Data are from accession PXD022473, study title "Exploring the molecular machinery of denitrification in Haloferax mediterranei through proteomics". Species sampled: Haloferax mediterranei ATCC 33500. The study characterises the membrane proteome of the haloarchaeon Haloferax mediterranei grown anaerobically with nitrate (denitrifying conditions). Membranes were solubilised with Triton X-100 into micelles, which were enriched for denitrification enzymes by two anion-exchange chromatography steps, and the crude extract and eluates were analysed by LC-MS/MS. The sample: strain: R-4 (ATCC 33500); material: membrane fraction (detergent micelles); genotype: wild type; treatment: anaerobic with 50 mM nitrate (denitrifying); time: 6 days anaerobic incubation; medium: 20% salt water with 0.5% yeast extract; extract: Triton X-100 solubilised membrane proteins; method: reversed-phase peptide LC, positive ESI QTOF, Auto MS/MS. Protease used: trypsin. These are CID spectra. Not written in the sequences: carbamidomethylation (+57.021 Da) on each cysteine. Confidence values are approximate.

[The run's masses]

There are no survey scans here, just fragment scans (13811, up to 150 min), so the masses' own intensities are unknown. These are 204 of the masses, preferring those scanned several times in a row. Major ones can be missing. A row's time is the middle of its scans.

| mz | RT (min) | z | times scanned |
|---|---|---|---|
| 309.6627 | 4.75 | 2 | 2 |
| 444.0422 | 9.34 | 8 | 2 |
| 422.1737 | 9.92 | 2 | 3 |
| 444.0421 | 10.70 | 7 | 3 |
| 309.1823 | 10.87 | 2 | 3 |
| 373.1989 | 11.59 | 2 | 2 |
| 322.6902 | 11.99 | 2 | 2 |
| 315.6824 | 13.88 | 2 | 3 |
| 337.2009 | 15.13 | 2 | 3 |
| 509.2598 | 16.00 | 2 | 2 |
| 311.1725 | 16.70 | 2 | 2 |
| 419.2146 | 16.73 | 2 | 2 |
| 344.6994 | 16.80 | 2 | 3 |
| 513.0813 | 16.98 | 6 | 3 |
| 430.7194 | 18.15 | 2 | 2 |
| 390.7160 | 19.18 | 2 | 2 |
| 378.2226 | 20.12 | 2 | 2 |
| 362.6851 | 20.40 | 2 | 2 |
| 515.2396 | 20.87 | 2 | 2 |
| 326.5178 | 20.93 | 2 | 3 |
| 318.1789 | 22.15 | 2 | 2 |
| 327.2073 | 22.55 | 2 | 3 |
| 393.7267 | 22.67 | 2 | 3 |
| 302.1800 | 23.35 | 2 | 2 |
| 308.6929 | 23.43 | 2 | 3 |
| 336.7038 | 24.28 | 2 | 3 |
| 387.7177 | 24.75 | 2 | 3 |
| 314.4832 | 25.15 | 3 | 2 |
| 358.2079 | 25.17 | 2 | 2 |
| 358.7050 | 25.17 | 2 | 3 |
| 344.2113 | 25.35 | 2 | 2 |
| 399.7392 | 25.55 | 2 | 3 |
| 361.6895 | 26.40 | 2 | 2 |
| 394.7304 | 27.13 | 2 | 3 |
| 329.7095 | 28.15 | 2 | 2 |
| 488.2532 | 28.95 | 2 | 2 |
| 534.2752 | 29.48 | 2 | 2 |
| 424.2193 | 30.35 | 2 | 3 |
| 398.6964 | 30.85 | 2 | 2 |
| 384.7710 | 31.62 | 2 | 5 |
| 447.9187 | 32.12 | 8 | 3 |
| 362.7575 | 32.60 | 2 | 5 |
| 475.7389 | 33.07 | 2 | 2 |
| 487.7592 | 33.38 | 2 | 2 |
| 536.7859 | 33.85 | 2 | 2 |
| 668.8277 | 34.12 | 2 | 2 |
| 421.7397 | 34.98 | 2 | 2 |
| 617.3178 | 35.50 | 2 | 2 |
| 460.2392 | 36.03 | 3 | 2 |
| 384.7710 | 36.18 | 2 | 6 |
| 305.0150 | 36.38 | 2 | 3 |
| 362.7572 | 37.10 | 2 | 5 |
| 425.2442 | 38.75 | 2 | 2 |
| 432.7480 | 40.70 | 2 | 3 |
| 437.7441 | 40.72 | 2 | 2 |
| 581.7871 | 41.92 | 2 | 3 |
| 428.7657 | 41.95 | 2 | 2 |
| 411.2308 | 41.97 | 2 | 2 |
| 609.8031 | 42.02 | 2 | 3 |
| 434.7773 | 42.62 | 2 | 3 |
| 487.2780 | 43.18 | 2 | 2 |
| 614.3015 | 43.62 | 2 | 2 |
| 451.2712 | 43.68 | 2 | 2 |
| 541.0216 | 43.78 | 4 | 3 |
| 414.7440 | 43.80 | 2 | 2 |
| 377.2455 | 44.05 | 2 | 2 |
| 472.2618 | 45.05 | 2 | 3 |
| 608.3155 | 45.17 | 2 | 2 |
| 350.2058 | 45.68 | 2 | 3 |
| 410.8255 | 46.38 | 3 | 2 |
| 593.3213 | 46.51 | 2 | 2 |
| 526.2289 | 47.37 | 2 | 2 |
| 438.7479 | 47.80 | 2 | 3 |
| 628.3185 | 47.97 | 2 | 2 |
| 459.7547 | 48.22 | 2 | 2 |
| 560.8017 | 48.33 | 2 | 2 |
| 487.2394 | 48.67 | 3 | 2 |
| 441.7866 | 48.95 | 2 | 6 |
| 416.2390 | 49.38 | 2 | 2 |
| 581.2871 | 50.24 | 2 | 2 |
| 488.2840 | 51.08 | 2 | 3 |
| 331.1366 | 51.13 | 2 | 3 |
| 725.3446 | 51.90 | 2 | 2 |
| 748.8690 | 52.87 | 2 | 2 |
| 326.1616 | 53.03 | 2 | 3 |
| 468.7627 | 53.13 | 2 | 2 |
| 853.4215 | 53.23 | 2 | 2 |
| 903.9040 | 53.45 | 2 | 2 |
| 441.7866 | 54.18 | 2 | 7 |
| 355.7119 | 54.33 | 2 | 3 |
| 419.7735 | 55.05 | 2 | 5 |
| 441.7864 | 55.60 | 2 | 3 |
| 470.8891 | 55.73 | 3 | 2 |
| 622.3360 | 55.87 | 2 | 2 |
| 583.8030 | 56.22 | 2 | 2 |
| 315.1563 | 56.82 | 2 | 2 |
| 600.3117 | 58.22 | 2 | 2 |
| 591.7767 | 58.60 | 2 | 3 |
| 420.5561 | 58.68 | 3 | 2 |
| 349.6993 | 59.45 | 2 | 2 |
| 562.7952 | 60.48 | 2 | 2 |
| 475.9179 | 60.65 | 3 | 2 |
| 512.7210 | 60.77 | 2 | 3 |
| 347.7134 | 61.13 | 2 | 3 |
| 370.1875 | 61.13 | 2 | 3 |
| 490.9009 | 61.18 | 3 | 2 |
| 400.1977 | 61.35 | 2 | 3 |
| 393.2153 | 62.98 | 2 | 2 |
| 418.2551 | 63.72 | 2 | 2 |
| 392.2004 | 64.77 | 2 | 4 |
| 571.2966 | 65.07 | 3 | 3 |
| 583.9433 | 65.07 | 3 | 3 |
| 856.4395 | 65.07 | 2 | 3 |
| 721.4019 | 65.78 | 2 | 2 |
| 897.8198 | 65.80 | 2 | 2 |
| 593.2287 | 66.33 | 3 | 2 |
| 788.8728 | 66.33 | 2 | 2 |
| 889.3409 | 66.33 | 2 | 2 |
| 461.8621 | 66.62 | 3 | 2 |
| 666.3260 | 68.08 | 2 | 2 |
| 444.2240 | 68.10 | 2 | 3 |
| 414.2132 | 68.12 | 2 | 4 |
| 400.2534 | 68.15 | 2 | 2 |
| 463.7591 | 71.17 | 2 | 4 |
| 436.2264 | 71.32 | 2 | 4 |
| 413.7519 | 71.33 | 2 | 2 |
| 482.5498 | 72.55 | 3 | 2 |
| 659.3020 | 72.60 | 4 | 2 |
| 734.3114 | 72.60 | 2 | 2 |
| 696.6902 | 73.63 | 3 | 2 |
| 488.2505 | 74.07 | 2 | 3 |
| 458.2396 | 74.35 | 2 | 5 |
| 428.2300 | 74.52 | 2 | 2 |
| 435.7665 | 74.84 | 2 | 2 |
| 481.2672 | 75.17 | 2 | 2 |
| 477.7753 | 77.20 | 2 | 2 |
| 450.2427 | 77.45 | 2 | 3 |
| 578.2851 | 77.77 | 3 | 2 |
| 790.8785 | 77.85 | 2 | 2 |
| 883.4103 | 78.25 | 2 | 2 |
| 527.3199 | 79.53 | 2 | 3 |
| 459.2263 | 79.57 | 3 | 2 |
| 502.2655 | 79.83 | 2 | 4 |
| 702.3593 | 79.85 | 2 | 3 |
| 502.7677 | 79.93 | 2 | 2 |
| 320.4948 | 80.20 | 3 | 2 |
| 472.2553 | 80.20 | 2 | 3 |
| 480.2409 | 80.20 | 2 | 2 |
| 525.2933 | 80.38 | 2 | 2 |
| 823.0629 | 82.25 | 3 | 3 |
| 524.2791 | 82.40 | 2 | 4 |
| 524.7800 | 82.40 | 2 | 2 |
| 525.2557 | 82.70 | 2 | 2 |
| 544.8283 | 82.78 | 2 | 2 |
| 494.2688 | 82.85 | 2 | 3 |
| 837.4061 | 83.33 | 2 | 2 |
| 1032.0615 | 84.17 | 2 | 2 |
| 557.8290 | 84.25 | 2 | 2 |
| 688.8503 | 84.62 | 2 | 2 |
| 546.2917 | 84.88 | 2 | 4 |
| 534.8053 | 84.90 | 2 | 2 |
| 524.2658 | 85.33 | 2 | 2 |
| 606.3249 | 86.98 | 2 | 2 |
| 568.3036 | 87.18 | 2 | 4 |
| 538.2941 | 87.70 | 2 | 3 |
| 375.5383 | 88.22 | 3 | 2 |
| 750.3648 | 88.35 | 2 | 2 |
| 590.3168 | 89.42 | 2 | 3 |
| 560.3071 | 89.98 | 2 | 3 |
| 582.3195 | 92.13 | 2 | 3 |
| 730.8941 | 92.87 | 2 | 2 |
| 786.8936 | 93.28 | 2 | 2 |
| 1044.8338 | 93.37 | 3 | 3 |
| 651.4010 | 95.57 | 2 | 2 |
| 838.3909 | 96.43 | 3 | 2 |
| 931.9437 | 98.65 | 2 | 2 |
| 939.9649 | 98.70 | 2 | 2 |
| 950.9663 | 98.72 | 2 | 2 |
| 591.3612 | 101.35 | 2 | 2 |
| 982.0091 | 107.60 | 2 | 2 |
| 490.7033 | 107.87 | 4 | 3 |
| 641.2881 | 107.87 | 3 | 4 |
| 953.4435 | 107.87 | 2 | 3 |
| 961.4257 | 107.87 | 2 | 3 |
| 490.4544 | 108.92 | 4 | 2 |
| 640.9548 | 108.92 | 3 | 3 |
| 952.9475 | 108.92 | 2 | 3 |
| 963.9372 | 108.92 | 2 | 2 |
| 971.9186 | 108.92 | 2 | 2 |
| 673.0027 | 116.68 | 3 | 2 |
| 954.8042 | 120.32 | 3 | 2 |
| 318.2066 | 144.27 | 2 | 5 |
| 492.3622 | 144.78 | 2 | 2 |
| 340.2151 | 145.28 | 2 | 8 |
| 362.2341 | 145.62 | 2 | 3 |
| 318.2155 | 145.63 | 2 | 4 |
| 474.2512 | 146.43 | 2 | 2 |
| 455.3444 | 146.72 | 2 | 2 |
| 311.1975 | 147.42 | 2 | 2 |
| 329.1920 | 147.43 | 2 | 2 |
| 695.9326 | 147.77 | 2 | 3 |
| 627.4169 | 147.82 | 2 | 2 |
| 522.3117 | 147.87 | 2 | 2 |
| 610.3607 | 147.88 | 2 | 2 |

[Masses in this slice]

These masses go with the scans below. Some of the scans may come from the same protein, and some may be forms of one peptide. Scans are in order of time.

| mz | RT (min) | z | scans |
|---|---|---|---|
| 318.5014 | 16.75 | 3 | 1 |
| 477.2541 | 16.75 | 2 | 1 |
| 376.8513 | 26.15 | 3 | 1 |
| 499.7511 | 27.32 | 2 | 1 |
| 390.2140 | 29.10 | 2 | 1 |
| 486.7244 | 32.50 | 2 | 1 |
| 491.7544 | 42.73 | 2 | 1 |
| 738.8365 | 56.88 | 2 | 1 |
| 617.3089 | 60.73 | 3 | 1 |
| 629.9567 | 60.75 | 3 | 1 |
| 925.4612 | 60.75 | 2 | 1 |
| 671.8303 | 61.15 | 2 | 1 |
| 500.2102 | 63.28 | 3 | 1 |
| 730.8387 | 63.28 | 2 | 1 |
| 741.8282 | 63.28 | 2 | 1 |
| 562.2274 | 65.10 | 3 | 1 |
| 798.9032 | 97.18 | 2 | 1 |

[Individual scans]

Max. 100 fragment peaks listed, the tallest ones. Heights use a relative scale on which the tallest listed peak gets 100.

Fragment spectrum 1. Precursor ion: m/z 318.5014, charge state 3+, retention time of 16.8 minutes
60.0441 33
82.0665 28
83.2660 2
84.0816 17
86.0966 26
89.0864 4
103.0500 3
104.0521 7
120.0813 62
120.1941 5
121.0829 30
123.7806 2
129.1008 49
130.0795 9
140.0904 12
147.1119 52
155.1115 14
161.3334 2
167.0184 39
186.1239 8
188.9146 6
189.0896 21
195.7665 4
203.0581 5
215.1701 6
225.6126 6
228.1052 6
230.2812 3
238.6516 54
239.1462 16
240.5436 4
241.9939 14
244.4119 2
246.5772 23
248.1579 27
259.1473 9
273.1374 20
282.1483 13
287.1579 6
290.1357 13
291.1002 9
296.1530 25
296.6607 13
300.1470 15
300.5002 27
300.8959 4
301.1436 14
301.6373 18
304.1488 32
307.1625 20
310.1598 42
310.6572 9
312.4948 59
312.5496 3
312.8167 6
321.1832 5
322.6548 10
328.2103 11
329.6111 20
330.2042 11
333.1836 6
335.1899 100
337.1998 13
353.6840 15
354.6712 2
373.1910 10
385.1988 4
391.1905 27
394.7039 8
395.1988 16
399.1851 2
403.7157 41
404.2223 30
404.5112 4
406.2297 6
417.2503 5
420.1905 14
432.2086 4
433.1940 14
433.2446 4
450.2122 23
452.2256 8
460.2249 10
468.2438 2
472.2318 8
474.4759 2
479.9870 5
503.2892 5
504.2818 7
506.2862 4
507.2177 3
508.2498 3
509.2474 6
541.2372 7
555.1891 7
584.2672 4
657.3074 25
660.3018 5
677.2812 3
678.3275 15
Identified fragments:
- 147.1119: y1
- 248.1579: y2
- 335.1899: y3
- 450.2122: y4
- 225.6126: y4²⁺
- 282.1483: y5²⁺
- 678.3275: y6
- 403.7157: y7²⁺
- 391.1905: b3
- 504.2818: b4
- 310.1598: b5²⁺
- 129.1008: y1-H2O
- 432.2086: y4-H2O
- 433.1940: y4-NH3
- 394.7039: y7-H2O²⁺
- 259.1473: b2-NH3
- 373.1910: b3-H2O
- 301.6373: b5-NH3²⁺
- 395.1988: b7-H2O²⁺
- 312.4948: precursor-H2O³⁺
- 60.0441: imm. S
- 84.0816: imm. K-NH3
- 86.0966: imm. L/I
- 120.0813: imm. F
Proposed peptide: FKDLDSTK
Estimated probability: 99%
From: Dipeptide/oligopeptide/nickel ABC transporter periplasmic substrate-binding protein (C439_05115, M0J317)

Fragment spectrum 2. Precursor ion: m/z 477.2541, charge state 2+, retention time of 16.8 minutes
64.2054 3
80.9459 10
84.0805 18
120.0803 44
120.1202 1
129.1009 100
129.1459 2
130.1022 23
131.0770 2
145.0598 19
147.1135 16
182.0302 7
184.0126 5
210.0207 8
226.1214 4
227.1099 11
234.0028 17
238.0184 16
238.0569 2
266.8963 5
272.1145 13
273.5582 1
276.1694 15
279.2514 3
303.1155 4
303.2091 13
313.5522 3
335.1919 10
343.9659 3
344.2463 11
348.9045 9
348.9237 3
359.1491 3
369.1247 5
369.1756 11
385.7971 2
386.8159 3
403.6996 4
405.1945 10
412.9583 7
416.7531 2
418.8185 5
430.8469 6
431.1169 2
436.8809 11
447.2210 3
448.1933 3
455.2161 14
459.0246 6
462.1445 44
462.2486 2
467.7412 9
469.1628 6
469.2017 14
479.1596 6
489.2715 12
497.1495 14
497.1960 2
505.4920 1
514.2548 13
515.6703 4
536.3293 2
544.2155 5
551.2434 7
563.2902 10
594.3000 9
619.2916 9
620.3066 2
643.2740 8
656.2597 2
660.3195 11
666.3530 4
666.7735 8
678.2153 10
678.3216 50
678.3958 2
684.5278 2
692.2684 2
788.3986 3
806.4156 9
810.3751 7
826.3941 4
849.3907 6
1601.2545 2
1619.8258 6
The same neutral mass as scan 1, in a different charge state and at about the same time. Shared peaks include that scan's y1, y3 and y6.
Identified fragments:
- 147.1135: y1
- 335.1919: y3
- 678.3216: y6
- 806.4156: y7
- 276.1694: b2
- 129.1009: y1-H2O
- 660.3195: y6-H2O
- 84.0805: imm. K-NH3
- 120.0803: imm. F
Proposed peptide: FKDLDSTK
Estimated probability: 85%
Other possibilities: other 15%
From: Dipeptide/oligopeptide/nickel ABC transporter periplasmic substrate-binding protein (C439_05115, M0J317)

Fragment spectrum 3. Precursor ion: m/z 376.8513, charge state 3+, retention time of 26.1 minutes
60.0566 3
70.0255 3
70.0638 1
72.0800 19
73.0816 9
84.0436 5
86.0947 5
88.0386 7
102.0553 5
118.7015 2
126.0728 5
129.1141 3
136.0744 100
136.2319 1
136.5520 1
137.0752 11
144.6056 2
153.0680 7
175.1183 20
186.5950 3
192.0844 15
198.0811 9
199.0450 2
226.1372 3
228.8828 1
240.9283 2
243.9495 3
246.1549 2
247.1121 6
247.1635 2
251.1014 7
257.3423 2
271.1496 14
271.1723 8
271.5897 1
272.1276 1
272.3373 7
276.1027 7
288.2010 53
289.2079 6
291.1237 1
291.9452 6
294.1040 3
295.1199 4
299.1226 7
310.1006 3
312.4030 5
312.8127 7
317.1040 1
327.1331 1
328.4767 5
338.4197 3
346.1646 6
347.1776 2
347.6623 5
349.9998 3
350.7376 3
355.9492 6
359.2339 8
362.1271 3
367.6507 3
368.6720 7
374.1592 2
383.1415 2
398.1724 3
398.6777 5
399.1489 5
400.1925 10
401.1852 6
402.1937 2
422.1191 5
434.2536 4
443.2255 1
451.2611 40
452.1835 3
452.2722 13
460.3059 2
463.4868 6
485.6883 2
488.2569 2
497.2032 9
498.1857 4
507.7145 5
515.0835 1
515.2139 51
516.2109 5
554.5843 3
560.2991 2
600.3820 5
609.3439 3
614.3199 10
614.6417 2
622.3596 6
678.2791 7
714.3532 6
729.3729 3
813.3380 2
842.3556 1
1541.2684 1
Identified fragments:
- 175.1183: y1
- 288.2010: y2
- 144.6056: y2²⁺
- 451.2611: y3
- 226.1372: y3²⁺
- 614.3199: y4
- 271.1496: b2
- 400.1925: b3
- 515.2139: b4
- 678.2791: b5
- 271.1723: y2-NH3
- 192.0844: b3-NH3²⁺
- 497.2032: b4-H2O
- 498.1857: b4-NH3
- 129.1141: a1
- 327.1331: internal-YY
- 84.0436: imm. E-H2O
- 86.0947: imm. L/I
- 88.0386: imm. D
- 102.0553: imm. E
- 136.0744: imm. Y
Proposed peptide: RNEDYYLR
Estimated probability: 99%
From: Dipeptide/oligopeptide/nickel ABC transporter periplasmic substrate-binding protein (C439_05115, M0J317)

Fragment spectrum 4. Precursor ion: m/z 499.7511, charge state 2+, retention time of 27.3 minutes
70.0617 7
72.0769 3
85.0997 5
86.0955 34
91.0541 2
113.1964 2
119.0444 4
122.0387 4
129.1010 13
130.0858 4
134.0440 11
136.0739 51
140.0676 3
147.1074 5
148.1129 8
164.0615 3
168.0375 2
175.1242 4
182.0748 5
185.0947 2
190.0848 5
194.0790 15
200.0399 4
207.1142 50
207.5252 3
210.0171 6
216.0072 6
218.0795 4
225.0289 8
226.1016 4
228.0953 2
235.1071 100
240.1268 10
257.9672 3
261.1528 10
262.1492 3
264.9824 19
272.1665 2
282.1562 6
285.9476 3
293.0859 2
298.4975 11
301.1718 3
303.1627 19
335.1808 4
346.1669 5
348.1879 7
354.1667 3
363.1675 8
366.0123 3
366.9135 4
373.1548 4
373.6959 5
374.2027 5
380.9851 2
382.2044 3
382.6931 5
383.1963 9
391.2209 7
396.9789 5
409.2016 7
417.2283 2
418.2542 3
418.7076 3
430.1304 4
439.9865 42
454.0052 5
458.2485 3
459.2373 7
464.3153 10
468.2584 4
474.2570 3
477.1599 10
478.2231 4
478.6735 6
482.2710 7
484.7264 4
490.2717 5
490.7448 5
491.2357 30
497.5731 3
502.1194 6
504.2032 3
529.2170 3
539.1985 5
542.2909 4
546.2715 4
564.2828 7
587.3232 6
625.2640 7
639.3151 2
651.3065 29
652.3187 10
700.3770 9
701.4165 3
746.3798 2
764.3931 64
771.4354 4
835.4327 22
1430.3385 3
Identified fragments:
- 261.1528: y2
- 564.2828: y5
- 651.3065: y6
- 764.3931: y7
- 382.6931: y7²⁺
- 835.4327: y8
- 235.1071: b2
- 348.1879: b3
- 129.1010: y1-H2O
- 130.0858: y1-NH3
- 746.3798: y7-H2O
- 373.6959: y7-H2O²⁺
- 771.4354: y8-CH4SO
- 207.1142: a2
- 490.7448: precursor-H2O²⁺
- 491.2357: precursor-NH3²⁺
- 86.0955: imm. L/I
- 136.0739: imm. Y
Proposed peptide: YALSM(+15.99)GVNK
Estimated probability: 99%
From: Dipeptide/oligopeptide/nickel ABC transporter periplasmic substrate-binding protein (C439_05115, M0J317)

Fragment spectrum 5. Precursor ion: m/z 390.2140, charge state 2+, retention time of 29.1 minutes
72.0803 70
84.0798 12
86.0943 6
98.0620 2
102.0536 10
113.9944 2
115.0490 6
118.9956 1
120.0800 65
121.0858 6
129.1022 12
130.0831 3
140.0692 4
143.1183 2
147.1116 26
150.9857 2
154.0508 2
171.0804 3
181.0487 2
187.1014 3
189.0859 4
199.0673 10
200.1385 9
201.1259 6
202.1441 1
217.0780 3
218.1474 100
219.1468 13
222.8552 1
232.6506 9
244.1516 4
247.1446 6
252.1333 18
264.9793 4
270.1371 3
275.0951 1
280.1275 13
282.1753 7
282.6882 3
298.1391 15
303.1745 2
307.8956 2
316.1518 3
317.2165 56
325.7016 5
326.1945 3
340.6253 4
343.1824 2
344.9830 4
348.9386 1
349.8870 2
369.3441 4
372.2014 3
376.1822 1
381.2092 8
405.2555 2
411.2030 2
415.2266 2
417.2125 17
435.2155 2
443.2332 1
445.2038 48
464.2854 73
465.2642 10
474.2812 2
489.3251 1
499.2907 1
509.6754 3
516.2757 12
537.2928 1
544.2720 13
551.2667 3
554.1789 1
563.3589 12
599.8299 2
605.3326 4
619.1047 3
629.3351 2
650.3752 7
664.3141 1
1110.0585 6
Identified fragments:
- 147.1116: y1
- 218.1474: y2
- 317.2165: y3
- 464.2854: y4
- 232.6506: y4²⁺
- 563.3589: y5
- 650.3752: y6
- 325.7016: y6²⁺
- 217.0780: b2
- 316.1518: b3
- 129.1022: y1-H2O
- 200.1385: y2-H2O
- 201.1259: y2-NH3
- 298.1391: b3-H2O
- 445.2038: b4-H2O
- 544.2720: b5-H2O
- 102.0536: a1
- 189.0859: a2
- 381.2092: precursor-H2O²⁺
- 219.1468: internal-VF-CO
- 247.1446: internal-VF
- 72.0803: imm. V
- 84.0798: imm. K-NH3
- 120.0800: imm. F
Proposed peptide: ESVFVAK
Estimated probability: 90%
From: Dipeptide/oligopeptide/nickel ABC transporter periplasmic substrate-binding protein (C439_05115, M0J317)

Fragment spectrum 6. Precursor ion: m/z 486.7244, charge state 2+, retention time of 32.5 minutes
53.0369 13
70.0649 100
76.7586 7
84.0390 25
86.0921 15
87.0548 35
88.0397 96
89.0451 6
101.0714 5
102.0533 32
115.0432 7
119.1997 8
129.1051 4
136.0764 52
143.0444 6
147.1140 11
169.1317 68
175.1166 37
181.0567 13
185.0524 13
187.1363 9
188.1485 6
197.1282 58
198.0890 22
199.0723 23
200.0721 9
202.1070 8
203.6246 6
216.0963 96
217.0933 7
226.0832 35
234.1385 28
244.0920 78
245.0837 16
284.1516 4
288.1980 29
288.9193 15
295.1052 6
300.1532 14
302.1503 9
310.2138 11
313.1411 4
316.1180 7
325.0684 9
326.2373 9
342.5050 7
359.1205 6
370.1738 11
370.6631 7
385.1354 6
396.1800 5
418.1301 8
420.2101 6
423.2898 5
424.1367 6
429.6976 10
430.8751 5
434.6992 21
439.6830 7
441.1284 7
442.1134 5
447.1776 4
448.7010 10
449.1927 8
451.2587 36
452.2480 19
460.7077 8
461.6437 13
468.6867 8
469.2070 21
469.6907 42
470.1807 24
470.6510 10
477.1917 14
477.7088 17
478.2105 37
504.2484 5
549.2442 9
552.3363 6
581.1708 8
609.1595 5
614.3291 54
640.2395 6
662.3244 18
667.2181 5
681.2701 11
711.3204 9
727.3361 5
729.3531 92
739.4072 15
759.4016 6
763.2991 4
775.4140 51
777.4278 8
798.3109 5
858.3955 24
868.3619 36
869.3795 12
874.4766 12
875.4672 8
Compared with scan 3, this peptide measures about 156.10 Da lighter. The peaks in common include that scan's y1, y2, y3 and y4. Shifted by that mass: that scan's b3 to 244.0920 (b2 here), b4 to 359.1205 (b3 here).
Identified fragments:
- 175.1166: y1
- 288.1980: y2
- 451.2587: y3
- 614.3291: y4
- 729.3531: y5
- 858.3955: y6
- 429.6976: y6²⁺
- 244.0920: b2
- 359.1205: b3
- 226.0832: b2-H2O
- 87.0548: a1
- 216.0963: a2
- 478.2105: precursor-NH3²⁺
- 88.0397: imm. D
- 102.0533: imm. E
- 136.0764: imm. Y
Proposed peptide: NEDYYLR
Estimated probability: 99%
From: Dipeptide/oligopeptide/nickel ABC transporter periplasmic substrate-binding protein (C439_05115, M0J317)

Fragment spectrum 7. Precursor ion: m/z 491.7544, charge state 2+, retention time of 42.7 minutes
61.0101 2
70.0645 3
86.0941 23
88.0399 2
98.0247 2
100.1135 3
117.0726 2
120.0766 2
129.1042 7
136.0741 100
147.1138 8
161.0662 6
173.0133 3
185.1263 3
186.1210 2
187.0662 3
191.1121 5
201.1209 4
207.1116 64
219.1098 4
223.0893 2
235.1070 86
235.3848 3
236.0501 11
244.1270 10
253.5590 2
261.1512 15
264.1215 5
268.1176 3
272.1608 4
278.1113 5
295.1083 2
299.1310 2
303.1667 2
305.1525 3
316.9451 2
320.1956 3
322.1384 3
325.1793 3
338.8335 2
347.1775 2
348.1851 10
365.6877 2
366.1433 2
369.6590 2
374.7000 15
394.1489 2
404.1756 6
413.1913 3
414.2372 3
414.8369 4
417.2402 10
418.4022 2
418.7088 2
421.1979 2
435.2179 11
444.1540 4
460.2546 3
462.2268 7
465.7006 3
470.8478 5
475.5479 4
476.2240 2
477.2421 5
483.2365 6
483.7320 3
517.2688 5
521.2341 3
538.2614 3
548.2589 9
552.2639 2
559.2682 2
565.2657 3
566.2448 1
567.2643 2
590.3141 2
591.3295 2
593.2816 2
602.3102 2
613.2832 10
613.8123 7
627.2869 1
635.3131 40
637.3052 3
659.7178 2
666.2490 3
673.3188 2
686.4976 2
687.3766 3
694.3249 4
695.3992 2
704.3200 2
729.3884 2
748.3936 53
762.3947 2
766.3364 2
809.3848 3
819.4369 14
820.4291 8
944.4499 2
Compared with scan 4, this peptide measures about 15.99 Da lighter. Recurring here: that scan's b2, b3 and y2. Moved by the same mass, divided by the ion's charge: scan 4's y6 to 635.3131, y7 to 748.3936, y7²⁺ to 374.7000, y8 to 819.4369.
Identified fragments:
- 147.1138: y1
- 261.1512: y2
- 417.2402: y4
- 635.3131: y6
- 748.3936: y7
- 374.7000: y7²⁺
- 819.4369: y8
- 235.1070: b2
- 348.1851: b3
- 435.2179: b4
- 244.1270: y2-NH3
- 548.2589: b5-H2O
- 207.1116: a2
- 320.1956: a3
- 483.2365: precursor-NH3²⁺
- 185.1263: internal-AL
- 201.1209: internal-LS
- 86.0941: imm. L/I
- 136.0741: imm. Y
Proposed peptide: YALSMGVNK
Estimated probability: 99%
From: Dipeptide/oligopeptide/nickel ABC transporter periplasmic substrate-binding protein (C439_05115, M0J317)

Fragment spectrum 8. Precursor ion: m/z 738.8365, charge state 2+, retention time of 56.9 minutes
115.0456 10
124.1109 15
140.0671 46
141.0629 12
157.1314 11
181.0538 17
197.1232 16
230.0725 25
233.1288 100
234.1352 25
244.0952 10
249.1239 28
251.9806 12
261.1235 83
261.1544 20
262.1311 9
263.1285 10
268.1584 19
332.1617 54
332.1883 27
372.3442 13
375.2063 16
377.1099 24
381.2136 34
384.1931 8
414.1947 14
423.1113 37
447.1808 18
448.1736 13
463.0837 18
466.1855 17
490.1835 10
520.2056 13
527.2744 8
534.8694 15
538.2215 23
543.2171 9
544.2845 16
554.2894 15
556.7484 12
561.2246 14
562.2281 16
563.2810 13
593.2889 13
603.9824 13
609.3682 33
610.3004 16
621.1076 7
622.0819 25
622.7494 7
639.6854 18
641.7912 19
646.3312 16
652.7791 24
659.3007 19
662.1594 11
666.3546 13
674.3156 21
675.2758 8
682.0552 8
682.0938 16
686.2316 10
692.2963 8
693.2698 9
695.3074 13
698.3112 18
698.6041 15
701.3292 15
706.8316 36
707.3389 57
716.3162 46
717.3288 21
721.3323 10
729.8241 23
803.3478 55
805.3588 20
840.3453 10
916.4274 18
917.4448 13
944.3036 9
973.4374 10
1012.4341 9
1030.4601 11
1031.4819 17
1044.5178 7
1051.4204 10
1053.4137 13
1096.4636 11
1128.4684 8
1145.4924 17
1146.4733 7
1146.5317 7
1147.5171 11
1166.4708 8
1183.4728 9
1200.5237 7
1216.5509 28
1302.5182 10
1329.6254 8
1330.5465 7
Identified fragments:
- 381.2136: y3
- 544.2845: y4
- 659.3007: y5
- 716.3162: y6
- 803.3478: y7
- 916.4274: y8
- 1030.4601: y9
- 1145.4924: y10
- 1216.5509: y11
- 1329.6254: y12
- 261.1235: b2
- 332.1617: b3
- 447.1808: b4
- 561.2246: b5
- 674.3156: b6
- 1096.4636: b10
- 1183.4728: b11
- 1330.5465: b12
- 698.3112: y6-H2O
- 1128.4684: y10-NH3
- 543.2171: b5-H2O
- 1166.4708: b11-NH3
- 233.1288: a2
- 706.8316: precursor-CH4SO²⁺
- 729.8241: precursor-H2O²⁺
- 414.1947: internal-LADN
- 707.3389: precursor-CH4SO²⁺ 13C
Proposed peptide: M(+15.99)LADNLSGDYSFK
Estimated probability: 99%
From: Dipeptide/oligopeptide/nickel ABC transporter periplasmic substrate-binding protein (C439_05115, M0J317)

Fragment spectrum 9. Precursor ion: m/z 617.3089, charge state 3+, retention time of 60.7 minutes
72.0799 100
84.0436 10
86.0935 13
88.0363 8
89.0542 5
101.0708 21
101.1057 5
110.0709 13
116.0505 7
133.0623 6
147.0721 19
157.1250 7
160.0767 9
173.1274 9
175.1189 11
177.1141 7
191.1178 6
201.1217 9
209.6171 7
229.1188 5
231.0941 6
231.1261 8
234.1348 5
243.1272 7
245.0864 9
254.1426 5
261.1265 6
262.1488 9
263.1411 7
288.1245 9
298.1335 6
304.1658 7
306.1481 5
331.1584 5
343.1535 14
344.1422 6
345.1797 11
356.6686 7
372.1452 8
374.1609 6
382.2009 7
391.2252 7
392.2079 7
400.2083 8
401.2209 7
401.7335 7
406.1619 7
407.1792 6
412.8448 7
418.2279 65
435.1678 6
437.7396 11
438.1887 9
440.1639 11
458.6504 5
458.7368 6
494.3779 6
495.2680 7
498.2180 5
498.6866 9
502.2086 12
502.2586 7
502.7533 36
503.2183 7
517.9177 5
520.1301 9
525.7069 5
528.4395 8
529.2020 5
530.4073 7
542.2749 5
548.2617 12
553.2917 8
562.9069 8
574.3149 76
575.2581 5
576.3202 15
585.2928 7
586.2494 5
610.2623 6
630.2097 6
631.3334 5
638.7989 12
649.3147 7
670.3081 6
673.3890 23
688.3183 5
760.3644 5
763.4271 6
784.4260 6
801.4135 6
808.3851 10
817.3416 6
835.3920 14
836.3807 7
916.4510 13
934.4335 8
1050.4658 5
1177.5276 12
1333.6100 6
Identified fragments:
- 418.2279: y4
- 209.6171: y4²⁺
- 574.3149: y6
- 673.3890: y7
- 401.2209: y8²⁺
- 458.7368: y9²⁺
- 201.1217: b2
- 548.2617: b5
- 649.3147: b6
- 835.3920: b8
- 934.4335: b9
- 1177.5276: b11
- 1333.6100: b13
- 400.2083: y4-H2O
- 784.4260: y8-NH3
- 688.3183: b7-H2O
- 916.4510: b9-H2O
- 173.1274: a2
- 344.1422: internal-EVD
- 72.0799: imm. V
- 84.0436: imm. E-H2O
- 86.0935: imm. L/I
- 101.0708: imm. Q
- 101.1057: imm. K
Proposed peptide: LSAFETGEVDQVGVPSSK
Estimated probability: 99%
From: Dipeptide/oligopeptide/nickel ABC transporter periplasmic substrate-binding protein (C439_05115, M0J317)

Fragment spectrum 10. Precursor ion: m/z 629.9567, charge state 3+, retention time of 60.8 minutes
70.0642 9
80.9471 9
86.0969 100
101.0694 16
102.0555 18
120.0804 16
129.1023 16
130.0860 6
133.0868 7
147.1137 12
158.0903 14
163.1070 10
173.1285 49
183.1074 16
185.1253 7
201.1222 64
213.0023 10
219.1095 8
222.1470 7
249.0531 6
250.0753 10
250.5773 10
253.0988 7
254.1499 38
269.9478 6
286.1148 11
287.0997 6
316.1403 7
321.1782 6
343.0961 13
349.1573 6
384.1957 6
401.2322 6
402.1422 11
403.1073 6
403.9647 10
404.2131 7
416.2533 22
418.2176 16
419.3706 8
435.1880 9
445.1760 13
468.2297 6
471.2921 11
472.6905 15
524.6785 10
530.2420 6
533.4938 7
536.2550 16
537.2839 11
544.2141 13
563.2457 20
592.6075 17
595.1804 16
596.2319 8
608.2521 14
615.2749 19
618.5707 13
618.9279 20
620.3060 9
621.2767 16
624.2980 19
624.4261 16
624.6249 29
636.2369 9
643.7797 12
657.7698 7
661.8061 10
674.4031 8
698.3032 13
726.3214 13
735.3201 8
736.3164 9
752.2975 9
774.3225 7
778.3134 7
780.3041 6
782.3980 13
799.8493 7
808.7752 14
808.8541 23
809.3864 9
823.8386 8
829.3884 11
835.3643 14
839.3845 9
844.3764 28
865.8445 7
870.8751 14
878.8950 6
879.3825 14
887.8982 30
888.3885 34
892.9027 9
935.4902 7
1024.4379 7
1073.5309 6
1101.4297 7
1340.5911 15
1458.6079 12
Identified fragments:
- 147.1137: y1
- 321.1782: y3
- 401.2322: y8²⁺
- 1340.5911: y13
- 735.3201: y14²⁺
- 808.8541: y15²⁺
- 844.3764: y16²⁺
- 887.8982: y17²⁺
- 201.1222: b2
- 129.1023: y1-H2O
- 130.0860: y1-NH3
- 661.8061: y13-H2O²⁺
- 726.3214: y14-H2O²⁺
- 799.8493: y15-H2O²⁺
- 835.3643: y16-H2O²⁺
- 878.8950: y17-H2O²⁺
- 879.3825: y17-NH3²⁺
- 254.1499: b3-H2O
- 173.1285: a2
- 435.1880: internal-SAFE
- 70.0642: imm. P
- 86.0969: imm. L/I
- 101.0694: imm. Q
- 102.0555: imm. E
- 120.0804: imm. F
Proposed peptide: LSAFETGEVDQVGVPSSK plus a calcium ion in place of two protons (+37.947 Da), site not determined
Estimated probability: 40%
Other possibilities: other 60%
From: Dipeptide/oligopeptide/nickel ABC transporter periplasmic substrate-binding protein (C439_05115, M0J317), if the peptide is right

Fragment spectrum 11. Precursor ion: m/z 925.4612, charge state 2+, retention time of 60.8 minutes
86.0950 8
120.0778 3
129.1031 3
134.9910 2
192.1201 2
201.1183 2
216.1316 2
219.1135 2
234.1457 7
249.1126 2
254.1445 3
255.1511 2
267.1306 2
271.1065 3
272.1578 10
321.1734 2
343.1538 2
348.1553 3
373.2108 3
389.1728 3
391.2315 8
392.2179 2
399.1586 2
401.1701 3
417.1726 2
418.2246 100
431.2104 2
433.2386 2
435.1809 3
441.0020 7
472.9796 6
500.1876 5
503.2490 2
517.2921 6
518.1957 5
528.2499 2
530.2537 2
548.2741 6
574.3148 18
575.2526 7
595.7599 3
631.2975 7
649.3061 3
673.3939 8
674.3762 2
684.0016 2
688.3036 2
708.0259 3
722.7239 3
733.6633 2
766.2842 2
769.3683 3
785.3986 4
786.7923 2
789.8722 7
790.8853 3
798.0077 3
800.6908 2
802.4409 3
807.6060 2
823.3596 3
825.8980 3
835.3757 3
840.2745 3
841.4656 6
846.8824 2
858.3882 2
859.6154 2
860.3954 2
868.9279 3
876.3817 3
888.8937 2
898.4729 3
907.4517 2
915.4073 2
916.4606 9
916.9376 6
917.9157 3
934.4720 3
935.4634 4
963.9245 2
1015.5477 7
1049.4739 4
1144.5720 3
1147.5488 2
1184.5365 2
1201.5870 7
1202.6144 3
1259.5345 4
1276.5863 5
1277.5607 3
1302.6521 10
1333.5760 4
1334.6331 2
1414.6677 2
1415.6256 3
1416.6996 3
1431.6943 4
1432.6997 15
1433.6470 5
The same neutral mass as scan 9, in a different charge state and at about the same time. Recurring here: scan 9's b2, b5, b6, b8, y4, y6 and y7.
Identified fragments:
- 234.1457: y2
- 321.1734: y3
- 418.2246: y4
- 517.2921: y5
- 574.3148: y6
- 673.3939: y7
- 916.4606: y9
- 1015.5477: y10
- 1144.5720: y11
- 1201.5870: y12
- 1302.6521: y13
- 1431.6943: y14
- 789.8722: y15²⁺
- 868.9279: y17²⁺
- 201.1183: b2
- 272.1578: b3
- 548.2741: b5
- 649.3061: b6
- 835.3757: b8
- 1049.4739: b10
- 1276.5863: b12
- 1432.6997: b14
- 216.1316: y2-H2O
- 898.4729: y9-H2O
- 860.3954: y17-NH3²⁺
- 254.1445: b3-H2O
- 530.2537: b5-H2O
- 631.2975: b6-H2O
- 1414.6677: b14-H2O
- 916.9376: precursor-NH3²⁺
- 348.1553: internal-AFE
- 435.1809: internal-SAFE
- 86.0950: imm. L/I
- 120.0778: imm. F
Proposed peptide: LSAFETGEVDQVGVPSSK
Estimated probability: 99%
From: Dipeptide/oligopeptide/nickel ABC transporter periplasmic substrate-binding protein (C439_05115, M0J317)

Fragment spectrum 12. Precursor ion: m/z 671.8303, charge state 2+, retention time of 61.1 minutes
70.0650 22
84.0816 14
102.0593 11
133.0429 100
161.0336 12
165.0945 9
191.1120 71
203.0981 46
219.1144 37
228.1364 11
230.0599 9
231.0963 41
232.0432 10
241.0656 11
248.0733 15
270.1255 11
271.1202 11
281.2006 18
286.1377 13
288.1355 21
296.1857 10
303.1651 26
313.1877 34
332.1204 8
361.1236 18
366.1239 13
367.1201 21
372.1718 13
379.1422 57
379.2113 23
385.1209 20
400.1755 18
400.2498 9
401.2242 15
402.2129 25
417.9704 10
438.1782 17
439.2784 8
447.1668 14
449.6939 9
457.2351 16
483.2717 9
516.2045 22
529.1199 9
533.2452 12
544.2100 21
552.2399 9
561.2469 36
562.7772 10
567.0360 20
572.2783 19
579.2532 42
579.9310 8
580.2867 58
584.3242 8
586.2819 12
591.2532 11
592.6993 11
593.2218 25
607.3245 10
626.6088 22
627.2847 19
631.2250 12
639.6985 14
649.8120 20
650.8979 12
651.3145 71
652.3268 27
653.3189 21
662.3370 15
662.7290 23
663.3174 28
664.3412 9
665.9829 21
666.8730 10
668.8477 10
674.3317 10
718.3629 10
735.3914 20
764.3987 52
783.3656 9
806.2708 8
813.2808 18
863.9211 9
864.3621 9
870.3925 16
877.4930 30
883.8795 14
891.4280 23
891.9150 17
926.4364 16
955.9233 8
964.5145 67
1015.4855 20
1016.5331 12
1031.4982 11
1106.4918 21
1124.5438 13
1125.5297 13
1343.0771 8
Identified fragments:
- 580.2867: y4
- 651.3145: y5
- 764.3987: y6
- 877.4930: y7
- 964.5145: y8
- 1124.5438: y9
- 562.7772: y9²⁺
- 219.1144: b2
- 379.1422: b3
- 579.2532: b5
- 926.4364: b8
- 361.1236: b3-H2O
- 561.2469: b5-H2O
- 674.3317: b6-H2O
- 663.3174: precursor-NH3²⁺
- 133.0429: imm. C(cam)
Proposed peptide: AFCSILAYNQR
Estimated probability: 99%
From: Dipeptide/oligopeptide/nickel ABC transporter periplasmic substrate-binding protein (C439_05115, M0J317)

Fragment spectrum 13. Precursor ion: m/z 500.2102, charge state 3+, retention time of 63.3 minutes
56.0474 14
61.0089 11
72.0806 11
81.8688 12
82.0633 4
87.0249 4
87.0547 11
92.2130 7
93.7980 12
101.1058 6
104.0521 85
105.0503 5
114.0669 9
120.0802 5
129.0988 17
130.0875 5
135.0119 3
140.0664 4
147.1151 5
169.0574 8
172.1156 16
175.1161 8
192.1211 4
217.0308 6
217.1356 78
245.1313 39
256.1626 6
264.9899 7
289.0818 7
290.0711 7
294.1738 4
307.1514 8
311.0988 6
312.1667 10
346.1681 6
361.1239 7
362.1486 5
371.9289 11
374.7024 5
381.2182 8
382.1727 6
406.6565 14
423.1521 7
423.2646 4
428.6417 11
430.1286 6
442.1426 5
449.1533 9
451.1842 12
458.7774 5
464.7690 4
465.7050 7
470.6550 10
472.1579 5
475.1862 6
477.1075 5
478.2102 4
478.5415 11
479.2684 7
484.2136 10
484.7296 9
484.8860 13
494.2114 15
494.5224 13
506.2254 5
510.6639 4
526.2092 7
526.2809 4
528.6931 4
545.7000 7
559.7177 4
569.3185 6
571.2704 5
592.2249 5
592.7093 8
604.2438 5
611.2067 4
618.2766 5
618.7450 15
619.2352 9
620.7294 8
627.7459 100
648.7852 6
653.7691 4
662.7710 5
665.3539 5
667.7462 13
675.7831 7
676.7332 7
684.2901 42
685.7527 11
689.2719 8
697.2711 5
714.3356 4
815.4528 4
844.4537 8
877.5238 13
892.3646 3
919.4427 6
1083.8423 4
Identified fragments: no assignments
Proposed peptide: no confident match

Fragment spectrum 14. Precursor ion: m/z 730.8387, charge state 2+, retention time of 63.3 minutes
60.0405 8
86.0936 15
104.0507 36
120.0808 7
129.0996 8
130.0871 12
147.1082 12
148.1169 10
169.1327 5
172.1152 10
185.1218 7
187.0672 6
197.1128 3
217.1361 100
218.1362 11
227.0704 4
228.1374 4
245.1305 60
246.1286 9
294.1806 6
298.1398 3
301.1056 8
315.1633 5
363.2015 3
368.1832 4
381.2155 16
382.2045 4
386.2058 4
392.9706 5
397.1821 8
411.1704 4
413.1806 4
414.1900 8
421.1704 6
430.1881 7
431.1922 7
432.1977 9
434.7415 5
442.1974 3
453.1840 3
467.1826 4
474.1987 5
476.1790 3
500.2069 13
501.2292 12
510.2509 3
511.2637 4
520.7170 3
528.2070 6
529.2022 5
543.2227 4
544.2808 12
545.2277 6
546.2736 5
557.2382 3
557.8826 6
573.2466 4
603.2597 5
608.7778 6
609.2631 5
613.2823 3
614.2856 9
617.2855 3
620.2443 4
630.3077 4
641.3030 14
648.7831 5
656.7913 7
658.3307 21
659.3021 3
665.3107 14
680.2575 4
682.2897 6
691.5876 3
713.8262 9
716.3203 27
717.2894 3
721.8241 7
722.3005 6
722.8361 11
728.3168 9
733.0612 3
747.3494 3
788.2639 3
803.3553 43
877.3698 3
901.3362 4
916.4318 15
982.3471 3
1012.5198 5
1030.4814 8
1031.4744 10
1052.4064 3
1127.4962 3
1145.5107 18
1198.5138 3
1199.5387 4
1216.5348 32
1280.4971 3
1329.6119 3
Relative to scan 8, the neutral mass is about 16.00 Da lighter. Recurring here: that scan's y5, y6, y7, y8, y9, y10, y11 and y12. Shifted by that mass: that scan's b2 to 245.1305, b4 to 431.1922, b6 to 658.3307.
Identified fragments:
- 294.1806: y2
- 381.2155: y3
- 544.2808: y4
- 659.3021: y5
- 716.3203: y6
- 803.3553: y7
- 916.4318: y8
- 1030.4814: y9
- 1145.5107: y10
- 1216.5348: y11
- 608.7778: y11²⁺
- 1329.6119: y12
- 665.3107: y12²⁺
- 245.1305: b2
- 431.1922: b4
- 658.3307: b6
- 130.0871: y1-NH3
- 363.2015: y3-H2O
- 1127.4962: y10-H2O
- 1198.5138: y11-H2O
- 1199.5387: y11-NH3
- 413.1806: b4-H2O
- 528.2070: b5-NH3
- 641.3030: b6-NH3
- 728.3168: b7-NH3
- 217.1361: a2
- 721.8241: precursor-H2O²⁺
- 315.1633: internal-NLS
- 86.0936: imm. L/I
- 104.0507: imm. M
- 120.0808: imm. F
Proposed peptide: MLADNLSGDYSFK
Estimated probability: 99%
From: Dipeptide/oligopeptide/nickel ABC transporter periplasmic substrate-binding protein (C439_05115, M0J317)

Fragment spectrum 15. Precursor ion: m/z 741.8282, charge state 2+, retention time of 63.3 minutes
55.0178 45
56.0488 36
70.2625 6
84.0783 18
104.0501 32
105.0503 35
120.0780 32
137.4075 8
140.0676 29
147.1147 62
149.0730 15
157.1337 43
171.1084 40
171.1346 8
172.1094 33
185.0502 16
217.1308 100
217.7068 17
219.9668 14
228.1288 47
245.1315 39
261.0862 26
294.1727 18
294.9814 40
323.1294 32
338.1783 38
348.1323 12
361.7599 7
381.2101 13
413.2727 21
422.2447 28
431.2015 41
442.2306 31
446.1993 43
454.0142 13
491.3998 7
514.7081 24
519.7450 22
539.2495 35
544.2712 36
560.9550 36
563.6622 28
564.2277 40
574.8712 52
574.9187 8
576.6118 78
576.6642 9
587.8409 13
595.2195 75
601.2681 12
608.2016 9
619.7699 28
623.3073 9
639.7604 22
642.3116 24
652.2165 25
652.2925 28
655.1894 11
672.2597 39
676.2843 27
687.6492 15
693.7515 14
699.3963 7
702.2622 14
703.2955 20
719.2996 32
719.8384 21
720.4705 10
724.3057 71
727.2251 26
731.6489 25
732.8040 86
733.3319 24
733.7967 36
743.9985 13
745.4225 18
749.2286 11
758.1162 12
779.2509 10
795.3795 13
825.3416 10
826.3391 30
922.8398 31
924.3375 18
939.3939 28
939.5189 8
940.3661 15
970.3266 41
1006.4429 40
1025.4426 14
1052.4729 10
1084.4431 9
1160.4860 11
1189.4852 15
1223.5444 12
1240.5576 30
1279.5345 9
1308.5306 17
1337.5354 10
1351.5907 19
Against scan 14, the neutral mass is about 21.98 Da heavier. The peaks in common include scan 14's b2, b4, y3 and y4. Moved by the same mass, divided by the ion's charge: that scan's y7 to 825.3416, y9 to 1052.4729, y11²⁺ to 619.7699, y12 to 1351.5907.
Identified fragments:
- 147.1147: y1
- 381.2101: y3
- 544.2712: y4
- 825.3416: y7
- 1052.4729: y9
- 619.7699: y11²⁺
- 1351.5907: y12
- 245.1315: b2
- 431.2015: b4
- 939.3939: b9
- 1189.4852: b11
- 1084.4431: b10-H2O
- 733.3319: precursor-NH3²⁺
- 104.0501: imm. M
- 120.0780: imm. F
Proposed peptide: MLADNLSGDYSFK, carrying a sodium ion in place of a proton (+21.982 Da) at an undetermined site
Estimated probability: 90%
From: Dipeptide/oligopeptide/nickel ABC transporter periplasmic substrate-binding protein (C439_05115, M0J317)

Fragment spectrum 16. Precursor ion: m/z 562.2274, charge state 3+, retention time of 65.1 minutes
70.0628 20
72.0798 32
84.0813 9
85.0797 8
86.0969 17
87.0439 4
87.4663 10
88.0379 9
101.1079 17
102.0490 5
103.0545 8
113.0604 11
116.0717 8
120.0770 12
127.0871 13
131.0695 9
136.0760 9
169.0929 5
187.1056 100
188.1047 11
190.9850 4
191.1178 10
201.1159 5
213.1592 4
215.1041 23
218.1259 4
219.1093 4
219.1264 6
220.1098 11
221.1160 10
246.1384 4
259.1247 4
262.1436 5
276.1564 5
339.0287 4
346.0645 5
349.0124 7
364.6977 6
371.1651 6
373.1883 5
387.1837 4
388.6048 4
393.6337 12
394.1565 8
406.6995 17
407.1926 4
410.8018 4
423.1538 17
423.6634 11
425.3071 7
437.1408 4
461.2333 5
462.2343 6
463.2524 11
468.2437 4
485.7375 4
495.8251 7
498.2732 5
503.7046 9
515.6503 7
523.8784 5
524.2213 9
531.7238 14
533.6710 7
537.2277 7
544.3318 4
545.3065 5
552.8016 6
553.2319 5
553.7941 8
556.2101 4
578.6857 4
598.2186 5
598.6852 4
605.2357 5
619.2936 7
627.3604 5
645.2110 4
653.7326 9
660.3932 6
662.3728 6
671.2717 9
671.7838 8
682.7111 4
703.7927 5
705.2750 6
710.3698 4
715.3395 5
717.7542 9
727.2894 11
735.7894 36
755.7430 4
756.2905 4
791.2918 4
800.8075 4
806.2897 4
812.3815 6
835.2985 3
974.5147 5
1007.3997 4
Identified fragments: no assignments
Proposed peptide: unknown

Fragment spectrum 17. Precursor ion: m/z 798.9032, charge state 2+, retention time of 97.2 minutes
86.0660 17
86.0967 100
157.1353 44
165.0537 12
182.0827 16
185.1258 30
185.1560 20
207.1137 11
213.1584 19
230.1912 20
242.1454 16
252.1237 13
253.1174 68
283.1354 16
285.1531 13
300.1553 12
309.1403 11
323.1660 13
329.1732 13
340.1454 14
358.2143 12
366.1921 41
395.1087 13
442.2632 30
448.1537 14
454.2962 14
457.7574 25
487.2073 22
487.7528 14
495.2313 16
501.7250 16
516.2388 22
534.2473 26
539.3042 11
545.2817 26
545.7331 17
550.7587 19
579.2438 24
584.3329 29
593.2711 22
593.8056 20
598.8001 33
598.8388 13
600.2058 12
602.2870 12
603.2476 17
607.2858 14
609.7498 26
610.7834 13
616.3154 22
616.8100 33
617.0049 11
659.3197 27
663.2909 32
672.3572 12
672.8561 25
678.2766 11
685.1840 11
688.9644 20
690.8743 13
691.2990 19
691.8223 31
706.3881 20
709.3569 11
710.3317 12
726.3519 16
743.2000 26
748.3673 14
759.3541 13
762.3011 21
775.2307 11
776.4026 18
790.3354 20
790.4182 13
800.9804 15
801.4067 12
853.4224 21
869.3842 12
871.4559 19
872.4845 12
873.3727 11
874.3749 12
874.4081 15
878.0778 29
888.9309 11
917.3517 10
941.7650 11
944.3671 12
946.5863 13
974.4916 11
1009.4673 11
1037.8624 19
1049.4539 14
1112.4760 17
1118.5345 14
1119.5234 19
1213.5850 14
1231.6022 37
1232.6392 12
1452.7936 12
Identified fragments:
- 182.0827: y1
- 253.1174: y2
- 726.3519: y6
- 213.1584: b2
- 442.2632: b4
- 871.4559: b8
- 1118.5345: b10
- 1231.6022: b11
- 706.3881: b7-H2O
- 1213.5850: b11-H2O
- 86.0967: imm. L/I
Proposed peptide: VIQTPNAFCSILAY
Estimated probability: 99%
From: Dipeptide/oligopeptide/nickel ABC transporter periplasmic substrate-binding protein (C439_05115, M0J317)

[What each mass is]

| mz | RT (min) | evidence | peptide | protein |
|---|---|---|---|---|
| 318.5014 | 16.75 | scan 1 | FKDLDSTK | Dipeptide/oligopeptide/nickel ABC transporter periplasmic substrate-binding protein (M0J317) |
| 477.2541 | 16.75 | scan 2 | FKDLDSTK | Dipeptide/oligopeptide/nickel ABC transporter periplasmic substrate-binding protein (M0J317) |
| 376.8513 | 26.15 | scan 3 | RNEDYYLR | Dipeptide/oligopeptide/nickel ABC transporter periplasmic substrate-binding protein (M0J317) |
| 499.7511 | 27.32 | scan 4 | YALSM(+15.99)GVNK | Dipeptide/oligopeptide/nickel ABC transporter periplasmic substrate-binding protein (M0J317) |
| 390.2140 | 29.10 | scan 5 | ESVFVAK | Dipeptide/oligopeptide/nickel ABC transporter periplasmic substrate-binding protein (M0J317) |
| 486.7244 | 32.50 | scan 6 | NEDYYLR | Dipeptide/oligopeptide/nickel ABC transporter periplasmic substrate-binding protein (M0J317) |
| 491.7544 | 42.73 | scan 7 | YALSMGVNK | Dipeptide/oligopeptide/nickel ABC transporter periplasmic substrate-binding protein (M0J317) |
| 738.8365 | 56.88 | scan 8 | M(+15.99)LADNLSGDYSFK | Dipeptide/oligopeptide/nickel ABC transporter periplasmic substrate-binding protein (M0J317) |
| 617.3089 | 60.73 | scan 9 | LSAFETGEVDQVGVPSSK | Dipeptide/oligopeptide/nickel ABC transporter periplasmic substrate-binding protein (M0J317) |
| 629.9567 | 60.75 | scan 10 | LSAFETGEVDQVGVPSSK, carrying a calcium ion in place of two protons (+37.947 Da) at an undetermined site (only a guess) | Dipeptide/oligopeptide/nickel ABC transporter periplasmic substrate-binding protein (M0J317), if the peptide is right |
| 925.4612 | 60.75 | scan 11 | LSAFETGEVDQVGVPSSK | Dipeptide/oligopeptide/nickel ABC transporter periplasmic substrate-binding protein (M0J317) |
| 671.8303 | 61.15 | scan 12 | AFCSILAYNQR | Dipeptide/oligopeptide/nickel ABC transporter periplasmic substrate-binding protein (M0J317) |
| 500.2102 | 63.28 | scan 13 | unassigned | - |
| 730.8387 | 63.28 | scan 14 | MLADNLSGDYSFK | Dipeptide/oligopeptide/nickel ABC transporter periplasmic substrate-binding protein (M0J317) |
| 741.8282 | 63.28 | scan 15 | MLADNLSGDYSFK with a sodium ion in place of a proton (+21.982 Da) (unlocalised) | Dipeptide/oligopeptide/nickel ABC transporter periplasmic substrate-binding protein (M0J317) |
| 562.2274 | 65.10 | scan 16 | unassigned | - |
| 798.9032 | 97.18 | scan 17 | VIQTPNAFCSILAY | Dipeptide/oligopeptide/nickel ABC transporter periplasmic substrate-binding protein (M0J317) |

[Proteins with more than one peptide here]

- Scans 1, 2, 3, 4, 5, 6, 7, 8, 9, 11, 12, 14, 15 and 17: 9 peptides of Dipeptide/oligopeptide/nickel ABC transporter periplasmic substrate-binding protein (C439_05115, M0J317). These scans cover residues 437-451, 477-494, 498-522, 536-544 and 592-604 of its 604 residues. Scan 10 may belong here too.